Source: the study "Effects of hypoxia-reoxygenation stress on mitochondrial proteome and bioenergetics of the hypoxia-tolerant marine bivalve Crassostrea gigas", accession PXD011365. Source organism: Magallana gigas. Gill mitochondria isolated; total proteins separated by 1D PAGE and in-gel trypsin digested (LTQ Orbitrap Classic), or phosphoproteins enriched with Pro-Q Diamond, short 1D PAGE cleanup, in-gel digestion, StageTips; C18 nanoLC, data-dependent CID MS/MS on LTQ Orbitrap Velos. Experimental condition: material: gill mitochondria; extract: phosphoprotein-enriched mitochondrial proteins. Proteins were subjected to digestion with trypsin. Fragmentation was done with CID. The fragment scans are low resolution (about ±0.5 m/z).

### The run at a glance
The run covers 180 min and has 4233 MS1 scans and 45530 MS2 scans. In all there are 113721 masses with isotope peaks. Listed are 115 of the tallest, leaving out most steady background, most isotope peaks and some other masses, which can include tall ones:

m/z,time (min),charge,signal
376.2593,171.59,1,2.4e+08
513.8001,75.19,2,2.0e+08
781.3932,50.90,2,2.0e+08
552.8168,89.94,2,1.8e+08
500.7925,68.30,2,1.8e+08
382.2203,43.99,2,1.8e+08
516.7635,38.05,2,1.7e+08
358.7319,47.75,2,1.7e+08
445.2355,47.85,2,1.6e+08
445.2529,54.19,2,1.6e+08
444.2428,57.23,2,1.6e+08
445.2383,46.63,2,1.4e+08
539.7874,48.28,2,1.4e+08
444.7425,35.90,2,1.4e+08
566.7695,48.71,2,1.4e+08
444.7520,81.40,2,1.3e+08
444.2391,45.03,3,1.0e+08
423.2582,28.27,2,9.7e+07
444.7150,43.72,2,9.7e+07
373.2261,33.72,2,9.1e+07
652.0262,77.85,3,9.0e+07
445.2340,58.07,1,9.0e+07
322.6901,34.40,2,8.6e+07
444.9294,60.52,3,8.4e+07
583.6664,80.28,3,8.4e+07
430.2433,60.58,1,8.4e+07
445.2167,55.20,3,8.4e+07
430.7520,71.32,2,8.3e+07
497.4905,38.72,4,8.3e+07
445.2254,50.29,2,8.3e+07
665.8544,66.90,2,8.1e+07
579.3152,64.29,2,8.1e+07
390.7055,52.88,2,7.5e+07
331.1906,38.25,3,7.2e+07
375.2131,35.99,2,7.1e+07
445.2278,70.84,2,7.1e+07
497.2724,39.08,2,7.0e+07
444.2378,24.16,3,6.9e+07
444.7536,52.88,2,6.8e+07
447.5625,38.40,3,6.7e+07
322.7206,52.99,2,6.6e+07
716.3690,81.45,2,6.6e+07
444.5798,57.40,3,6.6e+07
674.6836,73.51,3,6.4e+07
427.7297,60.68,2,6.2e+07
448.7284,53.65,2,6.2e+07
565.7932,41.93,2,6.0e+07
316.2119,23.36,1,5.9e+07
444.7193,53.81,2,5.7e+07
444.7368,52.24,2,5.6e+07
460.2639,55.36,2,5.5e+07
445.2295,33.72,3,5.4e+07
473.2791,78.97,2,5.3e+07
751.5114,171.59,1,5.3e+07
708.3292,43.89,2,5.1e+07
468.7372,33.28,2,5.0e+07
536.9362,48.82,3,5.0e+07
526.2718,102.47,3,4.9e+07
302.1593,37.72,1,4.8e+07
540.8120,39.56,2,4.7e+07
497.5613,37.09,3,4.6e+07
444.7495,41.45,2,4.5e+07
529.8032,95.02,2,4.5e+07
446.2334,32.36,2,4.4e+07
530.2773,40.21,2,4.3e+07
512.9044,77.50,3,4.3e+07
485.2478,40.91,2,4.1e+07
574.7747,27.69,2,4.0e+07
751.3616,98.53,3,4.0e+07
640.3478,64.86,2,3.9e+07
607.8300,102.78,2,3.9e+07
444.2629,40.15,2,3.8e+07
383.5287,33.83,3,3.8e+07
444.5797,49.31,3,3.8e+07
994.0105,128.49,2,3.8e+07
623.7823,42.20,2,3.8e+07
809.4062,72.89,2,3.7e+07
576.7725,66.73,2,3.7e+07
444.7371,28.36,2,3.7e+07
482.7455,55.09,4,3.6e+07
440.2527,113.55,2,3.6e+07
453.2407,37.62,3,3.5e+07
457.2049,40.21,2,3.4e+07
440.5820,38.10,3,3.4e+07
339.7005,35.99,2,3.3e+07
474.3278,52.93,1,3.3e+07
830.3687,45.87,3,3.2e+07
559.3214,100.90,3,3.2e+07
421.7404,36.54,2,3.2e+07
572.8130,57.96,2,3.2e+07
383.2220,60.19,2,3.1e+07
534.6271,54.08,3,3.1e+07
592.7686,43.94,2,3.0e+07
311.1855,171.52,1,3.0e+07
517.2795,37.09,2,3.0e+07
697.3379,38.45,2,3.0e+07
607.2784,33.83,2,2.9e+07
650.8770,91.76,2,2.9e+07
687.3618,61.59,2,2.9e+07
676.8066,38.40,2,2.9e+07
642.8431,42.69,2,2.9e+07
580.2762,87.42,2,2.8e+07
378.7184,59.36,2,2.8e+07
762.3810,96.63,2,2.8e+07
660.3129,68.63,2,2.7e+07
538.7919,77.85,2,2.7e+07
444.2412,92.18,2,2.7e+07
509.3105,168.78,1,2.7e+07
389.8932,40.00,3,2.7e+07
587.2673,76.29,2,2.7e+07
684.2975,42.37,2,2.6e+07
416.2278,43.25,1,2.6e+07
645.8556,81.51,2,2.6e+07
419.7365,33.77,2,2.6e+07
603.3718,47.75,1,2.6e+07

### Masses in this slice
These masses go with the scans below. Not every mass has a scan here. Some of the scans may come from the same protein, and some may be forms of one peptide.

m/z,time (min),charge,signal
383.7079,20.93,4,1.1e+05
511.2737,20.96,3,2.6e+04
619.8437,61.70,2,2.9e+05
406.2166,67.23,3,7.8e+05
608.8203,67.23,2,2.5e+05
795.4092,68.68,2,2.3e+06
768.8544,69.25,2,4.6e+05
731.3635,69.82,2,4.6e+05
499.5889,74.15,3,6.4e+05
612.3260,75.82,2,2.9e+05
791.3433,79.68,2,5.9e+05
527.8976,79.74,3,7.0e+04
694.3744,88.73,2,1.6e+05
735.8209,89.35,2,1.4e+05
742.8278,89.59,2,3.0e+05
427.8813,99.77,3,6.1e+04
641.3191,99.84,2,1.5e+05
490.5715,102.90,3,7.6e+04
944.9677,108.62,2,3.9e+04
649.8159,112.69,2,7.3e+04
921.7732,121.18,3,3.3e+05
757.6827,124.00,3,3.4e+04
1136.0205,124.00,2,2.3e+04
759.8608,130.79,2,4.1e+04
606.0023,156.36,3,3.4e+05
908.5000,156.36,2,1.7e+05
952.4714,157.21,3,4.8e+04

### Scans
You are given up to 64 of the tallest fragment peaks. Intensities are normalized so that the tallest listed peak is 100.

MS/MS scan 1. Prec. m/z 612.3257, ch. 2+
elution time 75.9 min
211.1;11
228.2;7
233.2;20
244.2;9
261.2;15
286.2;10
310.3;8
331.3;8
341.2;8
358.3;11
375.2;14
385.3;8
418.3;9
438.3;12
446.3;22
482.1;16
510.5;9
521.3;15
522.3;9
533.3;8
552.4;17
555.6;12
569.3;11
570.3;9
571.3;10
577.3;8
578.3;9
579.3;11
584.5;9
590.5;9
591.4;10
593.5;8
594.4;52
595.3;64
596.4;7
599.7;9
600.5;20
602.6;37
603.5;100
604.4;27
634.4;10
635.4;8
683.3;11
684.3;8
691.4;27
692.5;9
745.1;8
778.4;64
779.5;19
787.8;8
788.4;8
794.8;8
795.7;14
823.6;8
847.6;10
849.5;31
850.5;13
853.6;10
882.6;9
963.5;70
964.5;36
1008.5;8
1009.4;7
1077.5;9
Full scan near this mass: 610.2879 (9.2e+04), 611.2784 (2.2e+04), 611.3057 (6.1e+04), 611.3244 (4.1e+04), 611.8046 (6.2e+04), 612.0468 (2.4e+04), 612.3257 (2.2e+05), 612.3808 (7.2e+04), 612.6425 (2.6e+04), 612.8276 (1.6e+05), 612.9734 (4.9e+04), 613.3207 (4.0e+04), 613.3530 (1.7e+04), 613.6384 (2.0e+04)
Peptide call: LFNASSC(+57.02)IALK
Estimated probability: 99%
Explained peaks: 233.2 a2; 261.2 b2; 331.3 y3; 358.3 b3-NH3; 375.2 b3; 418.3 a4; 446.3 b4; 533.3 b5; 603.5 p-H2O^2; 604.4 y5; 691.4 y6; 692.5 y6+i; 778.4 y7; 779.5 y7+i; 849.5 y8; 850.5 y8+i; 963.5 y9; 1077.5 b10

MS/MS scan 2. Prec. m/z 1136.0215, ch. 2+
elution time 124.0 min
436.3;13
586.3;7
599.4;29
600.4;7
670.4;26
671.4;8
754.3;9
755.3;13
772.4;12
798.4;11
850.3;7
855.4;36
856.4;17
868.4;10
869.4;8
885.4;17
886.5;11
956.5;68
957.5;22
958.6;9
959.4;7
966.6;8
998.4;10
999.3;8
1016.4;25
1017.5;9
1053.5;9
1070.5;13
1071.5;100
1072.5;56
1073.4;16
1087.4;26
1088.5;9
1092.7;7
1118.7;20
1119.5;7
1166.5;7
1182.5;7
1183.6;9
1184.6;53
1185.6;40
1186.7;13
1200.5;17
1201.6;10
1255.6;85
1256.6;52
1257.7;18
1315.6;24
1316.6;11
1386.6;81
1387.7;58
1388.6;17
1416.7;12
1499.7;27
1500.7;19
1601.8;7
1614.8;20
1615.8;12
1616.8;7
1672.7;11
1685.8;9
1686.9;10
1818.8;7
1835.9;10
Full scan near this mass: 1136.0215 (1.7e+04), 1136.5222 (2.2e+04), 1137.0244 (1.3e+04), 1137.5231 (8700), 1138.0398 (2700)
Peptide call: IQDNDADIMALDTGQAYFGGR
Estimated probability: 99%
Explained peaks: 436.3 y4; 586.3 b5; 599.4 y5; 600.4 y5+i; 670.4 y6; 671.4 y6+i; 754.3 b7-H2O; 755.3 b7-NH3; 772.4 b7; 798.4 y7; 855.4 y8; 856.4 y8+i; 868.4 b8-NH3; 885.4 b8; 886.5 b8+i; 956.5 y9; 957.5 y9+i; 998.4 b9-H2O; 1016.4 b9; 1017.5 b9+i; 1053.5 y10-H2O; 1070.5 b10-NH3 or y20-H2O^2; 1071.5 y10; 1072.5 y10+i; 1087.4 b10; 1088.5 b10+i; 1166.5 y11-H2O; 1182.5 b11-H2O; 1184.6 y11; 1185.6 y11+i; 1200.5 b11; 1201.6 b11+i; 1255.6 y12; 1256.6 y12+i; 1315.6 b12; 1316.6 b12+i; 1386.6 y13; 1387.7 y13+i; 1416.7 b13; 1499.7 y14; 1500.7 y14+i; 1601.8 b15; 1614.8 y15; 1615.8 y15+i; 1672.7 b16; 1685.8 y16; 1686.9 y16+i; 1818.8 b17-NH3; 1835.9 b17

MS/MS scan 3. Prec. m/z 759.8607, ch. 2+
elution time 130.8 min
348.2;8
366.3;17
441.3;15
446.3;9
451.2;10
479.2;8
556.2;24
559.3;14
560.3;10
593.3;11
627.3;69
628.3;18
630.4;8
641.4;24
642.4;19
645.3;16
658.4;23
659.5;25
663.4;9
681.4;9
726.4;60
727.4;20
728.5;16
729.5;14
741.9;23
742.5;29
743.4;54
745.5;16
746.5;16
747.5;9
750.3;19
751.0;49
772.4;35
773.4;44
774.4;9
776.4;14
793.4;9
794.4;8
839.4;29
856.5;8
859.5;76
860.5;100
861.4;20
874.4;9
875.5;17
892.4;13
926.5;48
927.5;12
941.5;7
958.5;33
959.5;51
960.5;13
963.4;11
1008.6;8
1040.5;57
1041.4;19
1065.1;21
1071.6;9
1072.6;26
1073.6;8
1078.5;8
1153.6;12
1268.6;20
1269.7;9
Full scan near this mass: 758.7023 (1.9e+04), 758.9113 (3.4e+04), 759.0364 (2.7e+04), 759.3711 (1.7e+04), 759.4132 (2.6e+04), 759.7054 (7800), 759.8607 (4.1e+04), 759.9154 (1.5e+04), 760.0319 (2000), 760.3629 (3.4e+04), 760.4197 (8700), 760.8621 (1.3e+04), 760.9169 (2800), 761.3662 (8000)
Peptide call: YSDLNSLVADYMK
Estimated probability: 99%
Explained peaks: 348.2 b3-H2O; 366.3 b3; 441.3 y3; 451.2 a4; 479.2 b4; 556.2 y4; 593.3 b5; 627.3 y5; 628.3 y5+i; 726.4 y6; 727.4 y6+i; 751.0 p-H2O^2; 776.4 b7-NH3; 793.4 b7; 839.4 y7; 874.4 b8-H2O; 875.5 b8-NH3; 892.4 b8; 926.5 y8; 927.5 y8+i; 963.4 b9; 1040.5 y9; 1041.4 y9+i; 1078.5 b10; 1153.6 y10; 1268.6 y11; 1269.7 y11+i

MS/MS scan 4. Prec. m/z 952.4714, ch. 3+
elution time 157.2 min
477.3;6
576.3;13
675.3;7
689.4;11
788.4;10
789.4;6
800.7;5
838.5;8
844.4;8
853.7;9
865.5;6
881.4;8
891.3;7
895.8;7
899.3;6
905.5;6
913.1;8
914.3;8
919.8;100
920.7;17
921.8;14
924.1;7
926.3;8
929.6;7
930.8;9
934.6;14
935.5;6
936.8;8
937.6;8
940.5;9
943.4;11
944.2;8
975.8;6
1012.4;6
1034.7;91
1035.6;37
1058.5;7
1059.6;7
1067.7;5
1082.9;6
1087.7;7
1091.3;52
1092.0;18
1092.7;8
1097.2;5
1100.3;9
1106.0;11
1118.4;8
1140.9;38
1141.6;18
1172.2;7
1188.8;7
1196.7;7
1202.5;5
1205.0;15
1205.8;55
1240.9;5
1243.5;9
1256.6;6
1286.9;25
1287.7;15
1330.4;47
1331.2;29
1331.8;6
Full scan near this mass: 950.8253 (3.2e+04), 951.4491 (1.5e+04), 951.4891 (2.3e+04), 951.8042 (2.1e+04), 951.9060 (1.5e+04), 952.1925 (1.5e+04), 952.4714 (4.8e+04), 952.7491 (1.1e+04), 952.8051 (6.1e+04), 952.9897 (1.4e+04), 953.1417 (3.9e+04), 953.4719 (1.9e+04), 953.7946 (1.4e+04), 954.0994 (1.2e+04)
Peptide call: VPSYEVIPLIEC(+57.02)VLGKDVYNC(+57.02)MEK
Estimated probability: 99%
Explained peaks: 576.3 b5; 675.3 b6; 788.4 b7; 789.4 b7+i; 844.4 y6; 919.8 y23^3; 929.6 y15^2; 943.4 y7; 944.2 y7+i; 1034.7 y17^2; 1058.5 y8; 1091.3 y18^2; 1140.9 y19^2; 1205.0 y20^2; 1240.9 b11; 1243.5 y10; 1286.9 y21^2; 1330.4 y22^2

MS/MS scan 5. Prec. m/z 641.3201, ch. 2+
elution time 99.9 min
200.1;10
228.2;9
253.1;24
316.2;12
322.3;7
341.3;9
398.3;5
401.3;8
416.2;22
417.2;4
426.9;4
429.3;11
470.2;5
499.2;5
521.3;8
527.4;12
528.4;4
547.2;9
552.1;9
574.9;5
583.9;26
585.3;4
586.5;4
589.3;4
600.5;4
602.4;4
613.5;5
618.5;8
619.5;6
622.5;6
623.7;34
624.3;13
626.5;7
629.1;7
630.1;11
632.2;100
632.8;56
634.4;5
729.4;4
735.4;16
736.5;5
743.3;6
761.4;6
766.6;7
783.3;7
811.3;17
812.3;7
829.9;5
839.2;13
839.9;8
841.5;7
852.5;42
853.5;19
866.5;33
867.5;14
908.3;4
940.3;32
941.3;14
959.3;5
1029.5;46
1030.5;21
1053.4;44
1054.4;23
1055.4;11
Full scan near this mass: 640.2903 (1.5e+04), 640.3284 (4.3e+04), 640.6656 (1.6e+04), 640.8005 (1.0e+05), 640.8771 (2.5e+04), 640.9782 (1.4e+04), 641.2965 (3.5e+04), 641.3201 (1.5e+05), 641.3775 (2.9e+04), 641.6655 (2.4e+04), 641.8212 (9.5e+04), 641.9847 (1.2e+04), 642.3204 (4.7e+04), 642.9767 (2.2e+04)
Peptide call: DHYMTLFNLK
Estimated probability: 99%
Explained peaks: 253.1 b2; 398.3 b3-H2O; 416.2 b3; 417.2 b3+i; 521.3 y4; 547.2 b4; 583.9 y9^2; 632.2 p-H2O^2; 634.4 y5; 735.4 y6; 736.5 y6+i; 743.3 b6-H2O; 761.4 b6; 866.5 y7; 867.5 y7+i; 908.3 b7; 1029.5 y8; 1030.5 y8+i

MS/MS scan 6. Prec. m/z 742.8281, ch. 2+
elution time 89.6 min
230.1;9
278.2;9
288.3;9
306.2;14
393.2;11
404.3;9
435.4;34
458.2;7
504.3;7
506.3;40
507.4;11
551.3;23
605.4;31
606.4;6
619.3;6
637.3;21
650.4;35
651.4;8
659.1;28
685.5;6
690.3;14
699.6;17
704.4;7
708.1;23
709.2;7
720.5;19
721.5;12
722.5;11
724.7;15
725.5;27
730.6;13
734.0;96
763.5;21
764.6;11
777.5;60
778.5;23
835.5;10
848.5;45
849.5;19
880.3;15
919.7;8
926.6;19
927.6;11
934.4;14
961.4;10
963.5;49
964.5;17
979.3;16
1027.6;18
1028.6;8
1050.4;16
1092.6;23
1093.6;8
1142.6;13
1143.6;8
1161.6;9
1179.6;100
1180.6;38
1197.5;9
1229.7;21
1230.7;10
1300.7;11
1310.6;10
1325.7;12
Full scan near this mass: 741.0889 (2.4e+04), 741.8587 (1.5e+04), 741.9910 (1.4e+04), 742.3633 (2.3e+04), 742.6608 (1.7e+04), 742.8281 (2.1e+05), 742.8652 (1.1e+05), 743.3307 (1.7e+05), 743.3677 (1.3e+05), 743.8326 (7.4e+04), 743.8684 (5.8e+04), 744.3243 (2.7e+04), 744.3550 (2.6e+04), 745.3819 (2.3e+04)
Peptide call: C(+71.04)MSEDAGDVAFLR
Estimated probability: 75%
Explained peaks: 278.2 a2; 288.3 y2; 306.2 b2; 393.2 b3; 435.4 y3; 504.3 b4-H2O; 506.3 y4; 507.4 y4+i; 605.4 y5; 606.4 y5+i; 619.3 b5-H2O; 637.3 b5; 690.3 b6-H2O; 720.5 y6; 734.0 p-H2O^2; 777.5 y7; 778.5 y7+i; 848.5 y8; 849.5 y8+i; 880.3 b8; 961.4 b9-H2O; 963.5 y9; 964.5 y9+i; 979.3 b9; 1050.4 b10; 1092.6 y10; 1093.6 y10+i; 1161.6 y11-H2O; 1179.6 y11; 1180.6 y11+i; 1197.5 b11; 1310.6 y12 or b12

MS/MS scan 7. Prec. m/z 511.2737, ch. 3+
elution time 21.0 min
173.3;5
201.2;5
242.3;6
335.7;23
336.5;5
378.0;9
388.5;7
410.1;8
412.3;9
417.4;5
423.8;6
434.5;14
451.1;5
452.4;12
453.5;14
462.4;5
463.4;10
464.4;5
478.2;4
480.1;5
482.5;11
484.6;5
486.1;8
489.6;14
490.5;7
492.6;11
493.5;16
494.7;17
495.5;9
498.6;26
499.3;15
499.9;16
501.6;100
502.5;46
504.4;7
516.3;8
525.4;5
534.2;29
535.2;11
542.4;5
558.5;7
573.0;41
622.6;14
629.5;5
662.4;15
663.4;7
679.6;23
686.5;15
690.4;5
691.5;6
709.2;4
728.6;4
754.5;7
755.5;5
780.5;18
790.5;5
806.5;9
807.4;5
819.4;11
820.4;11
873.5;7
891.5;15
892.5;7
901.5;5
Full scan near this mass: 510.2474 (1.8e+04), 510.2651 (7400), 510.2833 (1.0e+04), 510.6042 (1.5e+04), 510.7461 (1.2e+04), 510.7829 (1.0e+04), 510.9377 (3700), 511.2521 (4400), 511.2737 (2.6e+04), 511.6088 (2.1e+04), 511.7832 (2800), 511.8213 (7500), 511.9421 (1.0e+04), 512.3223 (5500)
Peptide call: SSNVHAIHGIVQNR
Estimated probability: 99%
Explained peaks: 412.3 y7^2; 423.8 b8^2; 452.4 b9^2; 453.5 y12^3 or b13^3; 482.5 y13^3; 499.3 y4-NH3; 499.9 b10-H2O^2; 504.4 y9^2; 516.3 y4; 558.5 b11^2; 573.0 y10^2; 622.6 y11^2 or b12^2; 629.5 y5; 679.6 y12^2 or b13^2; 686.5 y6; 709.2 b7

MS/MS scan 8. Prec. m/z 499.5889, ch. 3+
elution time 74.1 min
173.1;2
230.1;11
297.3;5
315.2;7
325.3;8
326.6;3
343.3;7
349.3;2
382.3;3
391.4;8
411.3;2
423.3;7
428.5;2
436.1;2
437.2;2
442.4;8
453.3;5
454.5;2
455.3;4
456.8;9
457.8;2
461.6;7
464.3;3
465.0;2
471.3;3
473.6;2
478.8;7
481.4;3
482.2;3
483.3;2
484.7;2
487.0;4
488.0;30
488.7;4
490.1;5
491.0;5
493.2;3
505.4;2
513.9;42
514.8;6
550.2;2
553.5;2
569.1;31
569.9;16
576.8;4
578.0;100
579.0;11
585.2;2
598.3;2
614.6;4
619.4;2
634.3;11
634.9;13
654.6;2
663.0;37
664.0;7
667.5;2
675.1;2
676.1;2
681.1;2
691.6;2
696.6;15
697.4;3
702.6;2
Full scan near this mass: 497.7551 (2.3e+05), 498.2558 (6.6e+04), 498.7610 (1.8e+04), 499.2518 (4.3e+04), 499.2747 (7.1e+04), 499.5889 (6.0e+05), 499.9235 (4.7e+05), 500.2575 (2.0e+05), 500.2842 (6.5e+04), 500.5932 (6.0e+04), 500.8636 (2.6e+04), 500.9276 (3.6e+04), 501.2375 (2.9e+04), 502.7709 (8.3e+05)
Peptide call: DGGLQNMEVHGLVK
Estimated probability: 99%
Explained peaks: 173.1 b2; 230.1 b3; 391.4 y7^2; 456.8 y8^2; 471.3 b5; 513.9 y9^2; 553.5 y5; 578.0 y10^2; 634.3 y11^2 or y6-H2O; 663.0 y12^2

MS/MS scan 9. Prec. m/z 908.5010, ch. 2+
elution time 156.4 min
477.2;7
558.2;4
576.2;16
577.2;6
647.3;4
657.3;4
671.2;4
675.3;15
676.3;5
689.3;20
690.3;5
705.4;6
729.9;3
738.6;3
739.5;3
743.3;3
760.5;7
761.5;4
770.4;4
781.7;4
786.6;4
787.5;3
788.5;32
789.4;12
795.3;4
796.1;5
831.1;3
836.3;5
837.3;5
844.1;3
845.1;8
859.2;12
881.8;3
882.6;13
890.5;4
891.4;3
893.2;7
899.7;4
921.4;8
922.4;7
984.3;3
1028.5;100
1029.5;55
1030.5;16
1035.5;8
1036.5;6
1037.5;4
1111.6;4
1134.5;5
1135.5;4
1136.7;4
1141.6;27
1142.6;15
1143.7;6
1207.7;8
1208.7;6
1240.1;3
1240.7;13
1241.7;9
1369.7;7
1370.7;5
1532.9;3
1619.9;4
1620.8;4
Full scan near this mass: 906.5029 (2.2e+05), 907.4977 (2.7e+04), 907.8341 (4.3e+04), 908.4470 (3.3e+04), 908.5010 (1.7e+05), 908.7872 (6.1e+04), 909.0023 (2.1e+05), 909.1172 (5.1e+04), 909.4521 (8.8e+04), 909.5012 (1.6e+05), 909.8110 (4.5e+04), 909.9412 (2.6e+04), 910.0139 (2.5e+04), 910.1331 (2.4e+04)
Peptide call: VPSYEVIPLIEC(+57.02)VLGK
Estimated probability: 99%
Explained peaks: 576.2 b5 or y5; 647.3 a6; 657.3 b6-H2O; 675.3 b6; 676.3 b6+i; 705.4 y6; 760.5 a7; 770.4 b7-H2O; 788.5 b7; 789.4 b7+i; 859.2 y15^2; 1028.5 y9; 1029.5 y9+i; 1111.6 b10; 1141.6 y10; 1142.6 y10+i; 1240.7 y11 or b11; 1369.7 y12; 1370.7 y12+i; 1532.9 y13; 1619.9 y14; 1620.8 y14+i

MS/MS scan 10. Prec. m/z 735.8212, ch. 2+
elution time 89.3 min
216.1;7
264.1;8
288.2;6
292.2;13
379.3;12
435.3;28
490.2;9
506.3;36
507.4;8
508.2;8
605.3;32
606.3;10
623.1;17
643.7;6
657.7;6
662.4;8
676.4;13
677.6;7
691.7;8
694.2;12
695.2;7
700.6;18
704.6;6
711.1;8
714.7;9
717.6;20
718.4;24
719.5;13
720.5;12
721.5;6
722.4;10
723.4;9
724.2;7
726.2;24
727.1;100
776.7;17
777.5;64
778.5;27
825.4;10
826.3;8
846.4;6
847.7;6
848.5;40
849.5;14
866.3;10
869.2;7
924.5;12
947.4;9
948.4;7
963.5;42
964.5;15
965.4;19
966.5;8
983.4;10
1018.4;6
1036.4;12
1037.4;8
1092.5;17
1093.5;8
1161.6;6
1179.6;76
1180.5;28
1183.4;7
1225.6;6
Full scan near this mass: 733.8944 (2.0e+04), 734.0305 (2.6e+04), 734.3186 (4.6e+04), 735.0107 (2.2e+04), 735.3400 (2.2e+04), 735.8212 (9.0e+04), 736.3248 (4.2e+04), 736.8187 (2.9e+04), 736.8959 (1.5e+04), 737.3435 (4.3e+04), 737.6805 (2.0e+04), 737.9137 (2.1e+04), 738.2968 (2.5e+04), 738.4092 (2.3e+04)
Peptide call: C(+57.02)MSEDAGDVAFLR
Estimated probability: 99%
Explained peaks: 264.1 a2; 288.2 y2; 292.2 b2; 379.3 b3; 435.3 y3; 490.2 b4-H2O; 506.3 y4; 507.4 y4+i; 508.2 b4; 605.3 y5; 606.3 y5+i; 623.1 b5; 694.2 b6; 695.2 b6+i; 727.1 p-H2O^2; 777.5 y7; 778.5 y7+i; 848.5 y8; 849.5 y8+i; 866.3 b8; 947.4 b9-H2O; 963.5 y9; 964.5 y9+i; 965.4 b9; 966.5 b9+i; 1018.4 b10-H2O; 1036.4 b10; 1037.4 b10+i; 1092.5 y10; 1093.5 y10+i; 1161.6 y11-H2O; 1179.6 y11; 1180.5 y11+i; 1183.4 b11

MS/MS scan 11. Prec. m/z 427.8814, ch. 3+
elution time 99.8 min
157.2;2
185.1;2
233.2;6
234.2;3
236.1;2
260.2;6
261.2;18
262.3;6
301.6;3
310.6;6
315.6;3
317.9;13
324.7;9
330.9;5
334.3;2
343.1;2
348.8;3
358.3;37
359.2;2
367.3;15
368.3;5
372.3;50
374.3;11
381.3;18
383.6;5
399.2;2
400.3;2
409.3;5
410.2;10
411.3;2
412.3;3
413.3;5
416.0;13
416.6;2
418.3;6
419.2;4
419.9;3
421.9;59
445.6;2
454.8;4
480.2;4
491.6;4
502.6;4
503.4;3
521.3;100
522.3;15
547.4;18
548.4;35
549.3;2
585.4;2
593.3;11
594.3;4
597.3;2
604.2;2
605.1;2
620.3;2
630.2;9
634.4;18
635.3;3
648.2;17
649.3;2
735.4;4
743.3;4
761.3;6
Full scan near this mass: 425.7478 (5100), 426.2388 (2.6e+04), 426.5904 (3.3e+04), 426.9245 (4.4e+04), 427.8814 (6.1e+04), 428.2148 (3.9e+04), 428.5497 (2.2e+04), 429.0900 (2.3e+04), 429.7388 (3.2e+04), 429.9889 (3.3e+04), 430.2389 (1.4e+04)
Same neutral mass as scan 5, at another charge and at about the same time. The peaks in common include scan 5's b3, b6, y4, y5 and y6.
Peptide call: DHYMTLFNLK
Estimated probability: 99%
Explained peaks: 260.2 y2; 261.2 y4^2; 317.9 y5^2; 324.7 b5^2; 372.3 b6-H2O^2; 374.3 y3; 381.3 b6^2; 416.0 b3; 421.9 p-H2O^3; 454.8 b7^2; 521.3 y4; 522.3 y4+i; 630.2 b5-H2O; 634.4 y5; 635.3 y5+i; 648.2 b5; 649.3 b5+i; 735.4 y6; 743.3 b6-H2O; 761.3 b6

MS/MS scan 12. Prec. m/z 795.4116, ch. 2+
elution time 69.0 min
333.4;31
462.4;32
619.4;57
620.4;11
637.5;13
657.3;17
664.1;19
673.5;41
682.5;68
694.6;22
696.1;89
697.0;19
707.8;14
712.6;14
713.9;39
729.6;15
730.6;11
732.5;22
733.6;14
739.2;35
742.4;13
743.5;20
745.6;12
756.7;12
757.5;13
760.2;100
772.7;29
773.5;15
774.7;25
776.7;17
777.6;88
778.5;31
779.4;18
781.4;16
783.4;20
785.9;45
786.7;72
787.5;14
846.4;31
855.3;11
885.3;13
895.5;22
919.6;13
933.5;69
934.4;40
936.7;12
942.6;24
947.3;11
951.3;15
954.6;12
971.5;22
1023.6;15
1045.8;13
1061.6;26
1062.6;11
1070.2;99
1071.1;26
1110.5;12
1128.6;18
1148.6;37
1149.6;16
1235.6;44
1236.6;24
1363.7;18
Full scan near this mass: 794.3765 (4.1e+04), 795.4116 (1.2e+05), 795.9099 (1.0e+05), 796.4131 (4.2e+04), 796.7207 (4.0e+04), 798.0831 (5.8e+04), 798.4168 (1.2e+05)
Peptide call: DSAVRQKTHDPAHK
Estimated probability: 40%
Explained peaks: 657.3 b6; 694.6 y12^2; 786.7 p-H2O^2; 933.5 y8; 934.4 y8+i; 1023.6 b9; 1061.6 y9; 1062.6 y9+i; 1235.6 b11; 1236.6 b11+i

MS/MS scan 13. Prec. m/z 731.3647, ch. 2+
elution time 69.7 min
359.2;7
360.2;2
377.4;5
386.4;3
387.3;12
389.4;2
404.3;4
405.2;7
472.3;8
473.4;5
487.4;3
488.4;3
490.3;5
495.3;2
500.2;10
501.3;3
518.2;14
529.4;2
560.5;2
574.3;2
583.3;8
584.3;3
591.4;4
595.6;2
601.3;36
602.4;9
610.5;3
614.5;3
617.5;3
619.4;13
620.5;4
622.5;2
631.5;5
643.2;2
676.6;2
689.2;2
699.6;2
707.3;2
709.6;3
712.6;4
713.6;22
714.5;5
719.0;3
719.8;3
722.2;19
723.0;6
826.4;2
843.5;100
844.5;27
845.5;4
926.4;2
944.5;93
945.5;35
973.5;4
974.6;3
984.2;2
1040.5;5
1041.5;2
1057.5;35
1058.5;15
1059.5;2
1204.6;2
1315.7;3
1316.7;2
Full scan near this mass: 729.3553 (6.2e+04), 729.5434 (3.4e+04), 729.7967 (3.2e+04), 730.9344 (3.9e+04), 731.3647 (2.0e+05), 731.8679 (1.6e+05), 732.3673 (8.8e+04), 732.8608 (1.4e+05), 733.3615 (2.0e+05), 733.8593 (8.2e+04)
Peptide call: EAGFITPENVEQK
Estimated probability: 99%
Explained peaks: 387.3 b4-H2O or y3-NH3; 404.3 y3; 405.2 b4; 490.3 a5; 500.2 b5-H2O; 518.2 b5; 601.3 b6-H2O; 602.4 b6-H2O+i; 617.5 y5; 619.4 b6; 620.5 b6+i; 631.5 y11^2; 722.2 p-H2O^2; 826.4 y7-NH3; 843.5 y7; 844.5 y7+i; 926.4 y8-H2O; 944.5 y8; 945.5 y8+i; 1057.5 y9; 1204.6 y10

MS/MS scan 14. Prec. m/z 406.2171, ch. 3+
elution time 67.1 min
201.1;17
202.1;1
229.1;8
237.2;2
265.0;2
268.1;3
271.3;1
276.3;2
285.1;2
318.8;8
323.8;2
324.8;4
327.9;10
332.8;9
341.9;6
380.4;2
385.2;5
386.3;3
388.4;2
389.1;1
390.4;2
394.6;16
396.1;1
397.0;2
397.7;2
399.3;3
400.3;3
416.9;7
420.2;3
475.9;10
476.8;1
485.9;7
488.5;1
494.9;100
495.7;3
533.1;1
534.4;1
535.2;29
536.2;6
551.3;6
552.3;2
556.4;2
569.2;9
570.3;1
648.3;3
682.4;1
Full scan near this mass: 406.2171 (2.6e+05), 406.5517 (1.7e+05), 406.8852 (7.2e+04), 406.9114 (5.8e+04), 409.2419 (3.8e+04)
Peptide call: DLRPSLDC(+57.02)IK
Estimated probability: 99%
Explained peaks: 201.1 a2; 229.1 b2; 268.1 y4^2; 285.1 b5^2; 332.8 b6-H2O^2; 341.9 b6^2; 385.2 b3; 399.3 b7^2; 416.9 y7^2; 420.2 y3; 494.9 y8^2; 535.2 y4; 536.2 y4+i; 569.2 b5; 570.3 b5+i; 648.3 y5; 682.4 b6

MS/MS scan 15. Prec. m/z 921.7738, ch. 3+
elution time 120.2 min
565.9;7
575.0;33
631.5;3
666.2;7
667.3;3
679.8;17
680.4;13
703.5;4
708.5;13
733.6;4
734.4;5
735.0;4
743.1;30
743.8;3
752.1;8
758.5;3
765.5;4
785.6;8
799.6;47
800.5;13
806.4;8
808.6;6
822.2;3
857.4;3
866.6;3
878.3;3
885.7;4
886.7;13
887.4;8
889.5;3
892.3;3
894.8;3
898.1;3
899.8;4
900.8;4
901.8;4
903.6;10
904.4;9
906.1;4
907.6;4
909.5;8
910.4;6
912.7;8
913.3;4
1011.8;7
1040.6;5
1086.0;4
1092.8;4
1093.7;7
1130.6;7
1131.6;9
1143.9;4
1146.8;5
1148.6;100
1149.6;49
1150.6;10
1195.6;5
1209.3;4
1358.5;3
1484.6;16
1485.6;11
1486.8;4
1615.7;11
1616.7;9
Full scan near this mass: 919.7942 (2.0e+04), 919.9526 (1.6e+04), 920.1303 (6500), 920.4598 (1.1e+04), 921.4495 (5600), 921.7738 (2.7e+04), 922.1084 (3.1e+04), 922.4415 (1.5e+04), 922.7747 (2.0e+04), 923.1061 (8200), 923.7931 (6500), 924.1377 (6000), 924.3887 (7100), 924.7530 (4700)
Peptide call: VPVTDYMTC(+71.04)NYGSIPANTVMTSSLK
Estimated probability: 40%
Explained peaks: 575.0 y11^2; 631.5 y12^2; 679.8 b11^2; 703.5 y14^2; 708.5 b12^2; 743.1 b13-H2O^2; 765.5 y7; 799.6 b14-H2O^2; 806.4 b7; 808.6 b14^2; 866.6 y8; 889.5 b8-H2O; 907.6 b8; 1130.6 y11-H2O; 1131.6 y11-NH3; 1148.6 y11; 1149.6 y11+i; 1195.6 b10; 1209.3 b22^2; 1358.5 b11; 1484.6 b13-H2O; 1485.6 b13-H2O+i; 1615.7 b14; 1616.7 b14+i

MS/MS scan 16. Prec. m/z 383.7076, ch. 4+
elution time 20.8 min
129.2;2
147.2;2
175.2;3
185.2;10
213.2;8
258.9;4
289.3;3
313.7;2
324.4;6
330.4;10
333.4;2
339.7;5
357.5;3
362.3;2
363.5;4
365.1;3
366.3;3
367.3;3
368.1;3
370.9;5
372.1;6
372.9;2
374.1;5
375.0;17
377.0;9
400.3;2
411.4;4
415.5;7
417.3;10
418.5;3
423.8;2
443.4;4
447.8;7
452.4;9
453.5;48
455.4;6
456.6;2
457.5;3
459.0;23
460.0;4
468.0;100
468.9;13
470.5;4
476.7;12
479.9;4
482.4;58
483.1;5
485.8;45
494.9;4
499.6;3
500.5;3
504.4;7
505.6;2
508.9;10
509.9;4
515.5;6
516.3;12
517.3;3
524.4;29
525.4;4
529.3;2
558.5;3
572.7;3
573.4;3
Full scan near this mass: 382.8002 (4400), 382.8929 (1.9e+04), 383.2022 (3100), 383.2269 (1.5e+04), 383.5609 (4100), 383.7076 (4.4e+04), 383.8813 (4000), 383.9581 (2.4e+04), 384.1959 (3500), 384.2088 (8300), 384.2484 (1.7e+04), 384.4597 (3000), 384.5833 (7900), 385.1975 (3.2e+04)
The same neutral mass as scan 7, at another charge and at about the same time. The peaks in common include that scan's b9^2, y4 and y13^3.
Peptide call: SSNVHAIHGIVQNR
Estimated probability: 99%
Explained peaks: 417.3 y3; 418.5 y3+i; 452.4 b9^2; 453.5 y12^3 or b13^3; 482.4 y13^3; 508.9 b10^2; 516.3 y4; 517.3 y4+i

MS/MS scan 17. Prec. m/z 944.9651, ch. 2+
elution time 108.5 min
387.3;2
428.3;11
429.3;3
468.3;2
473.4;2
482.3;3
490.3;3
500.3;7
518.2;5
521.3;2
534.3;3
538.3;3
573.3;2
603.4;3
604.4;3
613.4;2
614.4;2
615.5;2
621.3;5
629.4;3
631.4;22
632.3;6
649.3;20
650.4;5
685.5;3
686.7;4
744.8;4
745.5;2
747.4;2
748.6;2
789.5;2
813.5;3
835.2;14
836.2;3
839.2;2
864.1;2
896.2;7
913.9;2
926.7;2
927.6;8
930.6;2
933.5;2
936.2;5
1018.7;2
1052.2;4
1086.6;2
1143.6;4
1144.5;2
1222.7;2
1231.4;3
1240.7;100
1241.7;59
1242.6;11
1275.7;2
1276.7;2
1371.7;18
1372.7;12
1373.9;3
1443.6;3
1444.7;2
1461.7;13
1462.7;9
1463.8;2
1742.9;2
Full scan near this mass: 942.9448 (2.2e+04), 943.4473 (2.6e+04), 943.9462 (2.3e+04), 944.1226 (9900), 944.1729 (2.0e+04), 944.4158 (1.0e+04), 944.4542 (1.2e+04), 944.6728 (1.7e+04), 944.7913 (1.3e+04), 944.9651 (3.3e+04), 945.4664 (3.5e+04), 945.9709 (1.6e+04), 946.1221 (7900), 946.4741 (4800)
Peptide call: YGPSLMPGGSEQAWPAIK
Estimated probability: 99%
Explained peaks: 387.3 b4-H2O; 428.3 y4; 429.3 y4+i; 490.3 a5; 500.3 b5-H2O; 518.2 b5; 614.4 y5; 621.3 a6; 631.4 b6-H2O; 649.3 b6; 650.4 b6+i; 685.5 y6; 813.5 y7; 835.2 y16^2; 936.2 p-H2O^2; 1086.6 y10; 1143.6 y11; 1144.5 y11+i; 1222.7 y12-H2O; 1240.7 y12; 1241.7 y12+i; 1275.7 b13; 1276.7 b13+i; 1371.7 y13; 1372.7 y13+i; 1443.6 b14-H2O; 1461.7 b14; 1462.7 b14+i; 1742.9 b17

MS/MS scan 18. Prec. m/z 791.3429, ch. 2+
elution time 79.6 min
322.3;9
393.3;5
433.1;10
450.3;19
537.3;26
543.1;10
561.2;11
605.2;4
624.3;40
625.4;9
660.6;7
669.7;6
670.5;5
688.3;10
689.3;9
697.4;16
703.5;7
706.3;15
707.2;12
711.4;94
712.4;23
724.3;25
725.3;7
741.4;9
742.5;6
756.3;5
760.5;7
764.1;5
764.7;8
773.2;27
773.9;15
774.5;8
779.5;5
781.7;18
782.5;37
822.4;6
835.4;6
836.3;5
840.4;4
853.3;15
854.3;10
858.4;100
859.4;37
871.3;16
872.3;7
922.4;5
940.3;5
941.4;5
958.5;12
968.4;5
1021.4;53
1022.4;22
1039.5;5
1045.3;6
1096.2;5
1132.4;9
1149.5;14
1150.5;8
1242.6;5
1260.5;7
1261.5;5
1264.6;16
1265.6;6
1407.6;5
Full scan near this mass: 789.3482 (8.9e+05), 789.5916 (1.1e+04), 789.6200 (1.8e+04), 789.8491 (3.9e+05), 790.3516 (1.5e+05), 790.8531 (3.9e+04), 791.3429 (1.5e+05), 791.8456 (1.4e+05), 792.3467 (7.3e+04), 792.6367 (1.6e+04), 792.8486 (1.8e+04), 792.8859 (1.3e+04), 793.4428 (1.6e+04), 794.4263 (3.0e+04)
Peptide call: TSEDQYFSSSGAFR
Estimated probability: 99%
Explained peaks: 322.3 y2; 393.3 y3; 433.1 b4; 450.3 y4; 537.3 y5; 543.1 b5-H2O; 561.2 b5; 624.3 y6; 625.4 y6+i; 688.3 y12-H2O^2; 697.4 y12^2; 706.3 b6-H2O; 711.4 y7; 712.4 y7+i; 724.3 b6; 725.3 b6+i; 782.5 p-H2O^2; 840.4 y8-H2O; 853.3 b7-H2O; 858.4 y8; 859.4 y8+i; 871.3 b7; 872.3 b7+i; 940.3 b8-H2O; 941.4 b8-NH3; 958.5 b8; 1021.4 y9; 1022.4 y9+i; 1045.3 b9; 1132.4 b10; 1149.5 y10; 1150.5 y10+i; 1242.6 b12-H2O; 1260.5 b12; 1261.5 b12+i; 1264.6 y11; 1265.6 y11+i; 1407.6 b13

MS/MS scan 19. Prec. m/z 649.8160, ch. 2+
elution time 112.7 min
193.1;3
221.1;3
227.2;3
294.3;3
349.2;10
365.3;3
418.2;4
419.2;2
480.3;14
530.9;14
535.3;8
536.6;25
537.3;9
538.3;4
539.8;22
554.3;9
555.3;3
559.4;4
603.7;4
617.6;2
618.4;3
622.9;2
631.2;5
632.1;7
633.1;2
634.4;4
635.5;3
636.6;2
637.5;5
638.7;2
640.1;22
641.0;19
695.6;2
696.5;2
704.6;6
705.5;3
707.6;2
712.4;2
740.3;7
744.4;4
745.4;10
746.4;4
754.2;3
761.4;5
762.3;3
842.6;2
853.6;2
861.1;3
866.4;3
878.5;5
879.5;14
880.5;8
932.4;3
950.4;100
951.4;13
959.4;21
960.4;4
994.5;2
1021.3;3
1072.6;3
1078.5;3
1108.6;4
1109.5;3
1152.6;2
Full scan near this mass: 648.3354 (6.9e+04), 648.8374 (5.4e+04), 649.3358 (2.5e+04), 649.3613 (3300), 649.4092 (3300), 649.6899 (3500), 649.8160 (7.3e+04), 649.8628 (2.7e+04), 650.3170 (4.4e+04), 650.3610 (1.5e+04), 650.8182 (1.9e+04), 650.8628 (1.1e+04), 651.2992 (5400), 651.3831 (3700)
Peptide call: GYQPIWFEMK
Estimated probability: 99%
Explained peaks: 193.1 a2; 221.1 b2; 349.2 b3; 530.9 y8-H2O^2; 537.3 y4-NH3; 538.3 y4-NH3+i; 539.8 y8^2; 554.3 y4; 555.3 y4+i; 559.4 b5; 740.3 y5; 745.4 b6; 746.4 b6+i; 932.4 y7-H2O; 950.4 y7; 951.4 y7+i; 1078.5 y8; 1152.6 b9

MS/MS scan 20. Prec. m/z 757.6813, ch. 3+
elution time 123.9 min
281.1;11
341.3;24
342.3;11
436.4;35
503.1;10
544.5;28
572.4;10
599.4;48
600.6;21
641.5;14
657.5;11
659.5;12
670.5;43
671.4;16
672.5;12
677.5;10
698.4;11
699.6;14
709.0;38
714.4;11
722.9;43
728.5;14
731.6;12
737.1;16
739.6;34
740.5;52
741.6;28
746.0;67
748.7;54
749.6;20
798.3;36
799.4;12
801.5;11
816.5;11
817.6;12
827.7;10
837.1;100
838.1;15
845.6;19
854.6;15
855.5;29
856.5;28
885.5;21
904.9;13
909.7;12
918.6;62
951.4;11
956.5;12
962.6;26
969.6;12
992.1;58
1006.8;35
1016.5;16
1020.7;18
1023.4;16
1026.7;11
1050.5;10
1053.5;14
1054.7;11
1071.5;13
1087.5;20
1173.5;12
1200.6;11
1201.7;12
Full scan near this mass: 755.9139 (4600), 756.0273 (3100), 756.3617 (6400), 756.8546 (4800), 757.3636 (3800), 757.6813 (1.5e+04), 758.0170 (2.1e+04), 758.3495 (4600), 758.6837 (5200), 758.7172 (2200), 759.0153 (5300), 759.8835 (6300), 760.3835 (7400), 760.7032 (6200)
The same neutral mass as scan 2, in a different charge state and at about the same time. Shared peaks include that scan's b11, y4, y5, y6, y7, y8, y9 and y10.
Peptide call: IQDNDADIMALDTGQAYFGGR
Estimated probability: 99%
Explained peaks: 436.4 y4; 544.5 b10^2; 599.4 y5; 657.5 b6; 670.5 y6; 671.4 y6+i; 709.0 b13^2; 728.5 b14-H2O^2; 798.3 y7; 799.4 y7+i; 801.5 b15^2; 837.1 b16^2; 855.5 y8; 885.5 b8; 909.7 b17-H2O^2; 918.6 b17^2; 956.5 y9; 992.1 b18^2; 1016.5 b9; 1020.7 b19^2; 1071.5 y10; 1087.5 b10; 1200.6 b11

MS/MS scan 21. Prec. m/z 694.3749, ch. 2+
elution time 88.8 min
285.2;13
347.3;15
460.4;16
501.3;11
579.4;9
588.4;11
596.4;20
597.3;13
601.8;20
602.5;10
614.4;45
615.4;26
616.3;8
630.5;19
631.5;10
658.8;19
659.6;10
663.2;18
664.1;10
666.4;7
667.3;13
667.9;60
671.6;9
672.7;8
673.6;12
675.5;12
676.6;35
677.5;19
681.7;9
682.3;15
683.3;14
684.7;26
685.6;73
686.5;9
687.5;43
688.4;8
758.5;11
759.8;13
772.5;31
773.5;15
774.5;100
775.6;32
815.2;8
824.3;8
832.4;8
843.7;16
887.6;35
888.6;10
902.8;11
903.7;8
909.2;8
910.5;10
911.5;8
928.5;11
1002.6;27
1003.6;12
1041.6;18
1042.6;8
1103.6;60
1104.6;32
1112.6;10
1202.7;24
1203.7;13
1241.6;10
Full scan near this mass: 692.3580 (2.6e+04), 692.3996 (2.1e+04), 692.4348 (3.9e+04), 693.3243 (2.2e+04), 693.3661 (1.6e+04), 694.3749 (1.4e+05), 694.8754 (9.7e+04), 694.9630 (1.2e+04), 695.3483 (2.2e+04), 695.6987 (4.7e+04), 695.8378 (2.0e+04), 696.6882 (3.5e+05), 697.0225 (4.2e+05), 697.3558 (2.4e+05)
Peptide call: GQVTDISGGLLAEK
Estimated probability: 99%
Explained peaks: 285.2 b3; 347.3 y3; 460.4 y4; 501.3 b5; 596.4 b6-H2O; 614.4 b6; 630.5 y6; 631.5 y6+i; 666.4 y13^2; 685.6 p-H2O^2; 687.5 y7; 688.4 y7+i; 758.5 b8; 774.5 y8; 775.6 y8+i; 887.6 y9; 888.6 y9+i; 910.5 b10-H2O; 928.5 b10; 1002.6 y10; 1003.6 y10+i; 1041.6 b11; 1042.6 b11+i; 1103.6 y11; 1104.6 y11+i; 1112.6 b12; 1202.7 y12; 1203.7 y12+i; 1241.6 b13

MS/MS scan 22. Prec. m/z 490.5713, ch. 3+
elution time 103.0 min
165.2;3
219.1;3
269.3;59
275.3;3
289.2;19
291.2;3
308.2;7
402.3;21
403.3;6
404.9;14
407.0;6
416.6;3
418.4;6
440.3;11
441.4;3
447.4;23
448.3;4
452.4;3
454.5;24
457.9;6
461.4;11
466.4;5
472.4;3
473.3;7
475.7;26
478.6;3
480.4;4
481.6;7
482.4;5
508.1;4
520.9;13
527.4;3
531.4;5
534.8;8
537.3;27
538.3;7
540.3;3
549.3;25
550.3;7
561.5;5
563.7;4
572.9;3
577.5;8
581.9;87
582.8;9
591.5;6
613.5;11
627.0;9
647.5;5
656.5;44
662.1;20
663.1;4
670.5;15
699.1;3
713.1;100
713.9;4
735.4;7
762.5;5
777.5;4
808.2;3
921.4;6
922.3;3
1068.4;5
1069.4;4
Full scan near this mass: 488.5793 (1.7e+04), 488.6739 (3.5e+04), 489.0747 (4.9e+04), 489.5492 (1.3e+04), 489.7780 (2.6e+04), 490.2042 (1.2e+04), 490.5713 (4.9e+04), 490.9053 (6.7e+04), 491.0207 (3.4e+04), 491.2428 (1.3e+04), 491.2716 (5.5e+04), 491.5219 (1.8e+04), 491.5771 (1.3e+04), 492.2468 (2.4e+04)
Peptide call: FC(+57.02)TFHDIFIGGR
Estimated probability: 99%
Explained peaks: 289.2 y3; 308.2 b2; 402.3 y4; 403.3 y4+i; 404.9 b6^2; 457.9 y8^2; 461.4 b7^2; 534.8 b8^2; 549.3 y5; 550.3 y5+i; 581.9 y10^2; 591.5 b9^2; 662.1 y11^2; 777.5 y7; 808.2 b6; 921.4 b7; 922.3 b7+i; 1068.4 b8; 1069.4 b8+i

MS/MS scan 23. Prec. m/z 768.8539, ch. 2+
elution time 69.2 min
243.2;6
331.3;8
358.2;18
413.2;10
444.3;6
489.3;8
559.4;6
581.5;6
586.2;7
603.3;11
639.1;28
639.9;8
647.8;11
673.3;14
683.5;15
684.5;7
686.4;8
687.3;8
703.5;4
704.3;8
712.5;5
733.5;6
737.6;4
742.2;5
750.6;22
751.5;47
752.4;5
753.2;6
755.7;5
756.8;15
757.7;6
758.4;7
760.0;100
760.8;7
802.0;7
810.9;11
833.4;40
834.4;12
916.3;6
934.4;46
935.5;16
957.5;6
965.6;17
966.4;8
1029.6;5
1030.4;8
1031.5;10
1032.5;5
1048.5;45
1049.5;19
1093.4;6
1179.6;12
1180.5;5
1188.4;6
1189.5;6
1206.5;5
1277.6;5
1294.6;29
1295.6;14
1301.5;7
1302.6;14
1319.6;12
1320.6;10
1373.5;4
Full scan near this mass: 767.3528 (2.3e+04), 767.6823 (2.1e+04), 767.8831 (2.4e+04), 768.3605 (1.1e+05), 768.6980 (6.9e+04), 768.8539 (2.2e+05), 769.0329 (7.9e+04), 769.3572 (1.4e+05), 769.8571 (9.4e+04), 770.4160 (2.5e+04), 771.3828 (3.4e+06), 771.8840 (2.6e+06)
Peptide call: LEDMNTC(+57.02)NDLIAK
Estimated probability: 99%
Explained peaks: 243.2 b2; 331.3 y3; 358.2 b3; 444.3 y4; 489.3 b4; 559.4 y5; 586.2 b5-NH3; 603.3 b5; 639.1 y11-H2O^2; 647.8 y11^2; 673.3 y6; 686.4 b6-H2O; 704.3 b6; 712.5 y12^2; 760.0 p-H2O^2; 833.4 y7; 834.4 y7+i; 934.4 y8; 935.5 y8+i; 1030.4 y9-H2O; 1031.5 y9-NH3; 1032.5 y9-NH3+i; 1048.5 y9; 1049.5 y9+i; 1093.4 b9; 1179.6 y10; 1180.5 y10+i; 1188.4 b10-H2O; 1189.5 b10-NH3; 1206.5 b10; 1277.6 y11-NH3; 1294.6 y11; 1295.6 y11+i; 1301.5 b11-H2O; 1302.6 b11-NH3; 1319.6 b11; 1320.6 b11+i; 1373.5 b12-NH3

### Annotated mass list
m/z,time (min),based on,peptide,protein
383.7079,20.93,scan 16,SSNVHAIHGIVQNR,RNA helicase (K1Q8C5)
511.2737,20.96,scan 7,SSNVHAIHGIVQNR,RNA helicase (K1Q8C5)
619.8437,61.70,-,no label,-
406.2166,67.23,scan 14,DLRPSLDC(+57.02)IK,Transferrin-like domain-containing protein (A0A8W8IMA9)
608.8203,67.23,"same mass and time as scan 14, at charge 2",DLRPSLDC(+57.02)IK,Transferrin-like domain-containing protein (A0A8W8IMA9)
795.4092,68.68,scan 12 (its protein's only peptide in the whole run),DSAVRQKTHDPAHK (only a guess),"Regulator of differentiation 1 (K1PR25), if the peptide is right (rests on one peptide)"
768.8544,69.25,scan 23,LEDMNTC(+57.02)NDLIAK,PH domain-containing protein (A0A8W8KKY0)
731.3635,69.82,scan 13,EAGFITPENVEQK,Tripartite motif-containing protein 3 (K1Q129)
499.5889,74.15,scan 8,DGGLQNMEVHGLVK,Coatomer subunit delta (K1QLP5)
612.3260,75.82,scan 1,LFNASSC(+57.02)IALK,Coatomer subunit delta (K1QLP5)
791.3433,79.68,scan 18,TSEDQYFSSSGAFR,Transferrin-like domain-containing protein (A0A8W8IMA9)
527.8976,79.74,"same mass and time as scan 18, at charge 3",TSEDQYFSSSGAFR,Transferrin-like domain-containing protein (A0A8W8IMA9)
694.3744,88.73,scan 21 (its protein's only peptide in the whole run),GQVTDISGGLLAEK,Protein transport protein Sec31A (A0A8W8L6S0) (rests on one peptide)
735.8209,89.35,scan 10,C(+57.02)MSEDAGDVAFLR,Transferrin-like domain-containing protein (A0A8W8IMA9)
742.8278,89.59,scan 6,C(+71.04)MSEDAGDVAFLR (uncertain),"Transferrin-like domain-containing protein (A0A8W8IMA9), if the peptide is right"
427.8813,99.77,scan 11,DHYMTLFNLK,Transferrin-like domain-containing protein (A0A8W8IMA9)
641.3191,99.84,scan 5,DHYMTLFNLK,Transferrin-like domain-containing protein (A0A8W8IMA9)
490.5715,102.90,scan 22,FC(+57.02)TFHDIFIGGR,RNA helicase (K1Q8C5)
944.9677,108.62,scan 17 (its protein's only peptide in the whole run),YGPSLMPGGSEQAWPAIK,"6-phosphogluconate dehydrogenase, decarboxylating (K1RH70) (rests on one peptide)"
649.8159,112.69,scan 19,GYQPIWFEMK,PH domain-containing protein (A0A8W8KKY0)
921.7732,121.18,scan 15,VPVTDYMTC(+71.04)NYGSIPANTVMTSSLK (only a guess),"Transferrin-like domain-containing protein (A0A8W8IMA9), if the peptide is right"
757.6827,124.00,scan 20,IQDNDADIMALDTGQAYFGGR,Transferrin-like domain-containing protein (A0A8W8IMA9)
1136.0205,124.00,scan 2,IQDNDADIMALDTGQAYFGGR,Transferrin-like domain-containing protein (A0A8W8IMA9)
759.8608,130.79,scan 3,YSDLNSLVADYMK,"phosphatidylinositol-3,4,5-trisphosphate 5-phosphatase (A0A8W8ILR7)"
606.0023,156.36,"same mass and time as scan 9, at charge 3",VPSYEVIPLIEC(+57.02)VLGK,Transferrin-like domain-containing protein (A0A8W8IMA9)
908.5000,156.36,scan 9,VPSYEVIPLIEC(+57.02)VLGK,Transferrin-like domain-containing protein (A0A8W8IMA9)
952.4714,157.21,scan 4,VPSYEVIPLIEC(+57.02)VLGKDVYNC(+57.02)MEK,Transferrin-like domain-containing protein (A0A8W8IMA9)

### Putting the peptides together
- Scans 1 and 8: 2 peptides of Coatomer subunit delta (CGI_10023524, K1QLP5, Magallana gigas). These scans cover residues 598-611 and 646-656 of its 820 residues.
- Scans 2, 4, 5, 9, 10, 11, 14, 18 and 20: 7 peptides of Transferrin-like domain-containing protein (A0A8W8IMA9, Magallana gigas). These scans cover residues 54-98, 241-253, 415-424, 484-493 and 573-586 of its 767 residues. Scans 6 and 15 may belong here too.
- Scans 7, 16 and 22: 2 peptides of RNA helicase (CGI_10020391, K1Q8C5, Magallana gigas). These scans cover residues 711-724 and 1053-1064 of its 1146 residues.
- Scans 19 and 23: 2 peptides of PH domain-containing protein (A0A8W8KKY0, Magallana gigas). These scans cover residues 137-149 and 801-810 of its 843 residues.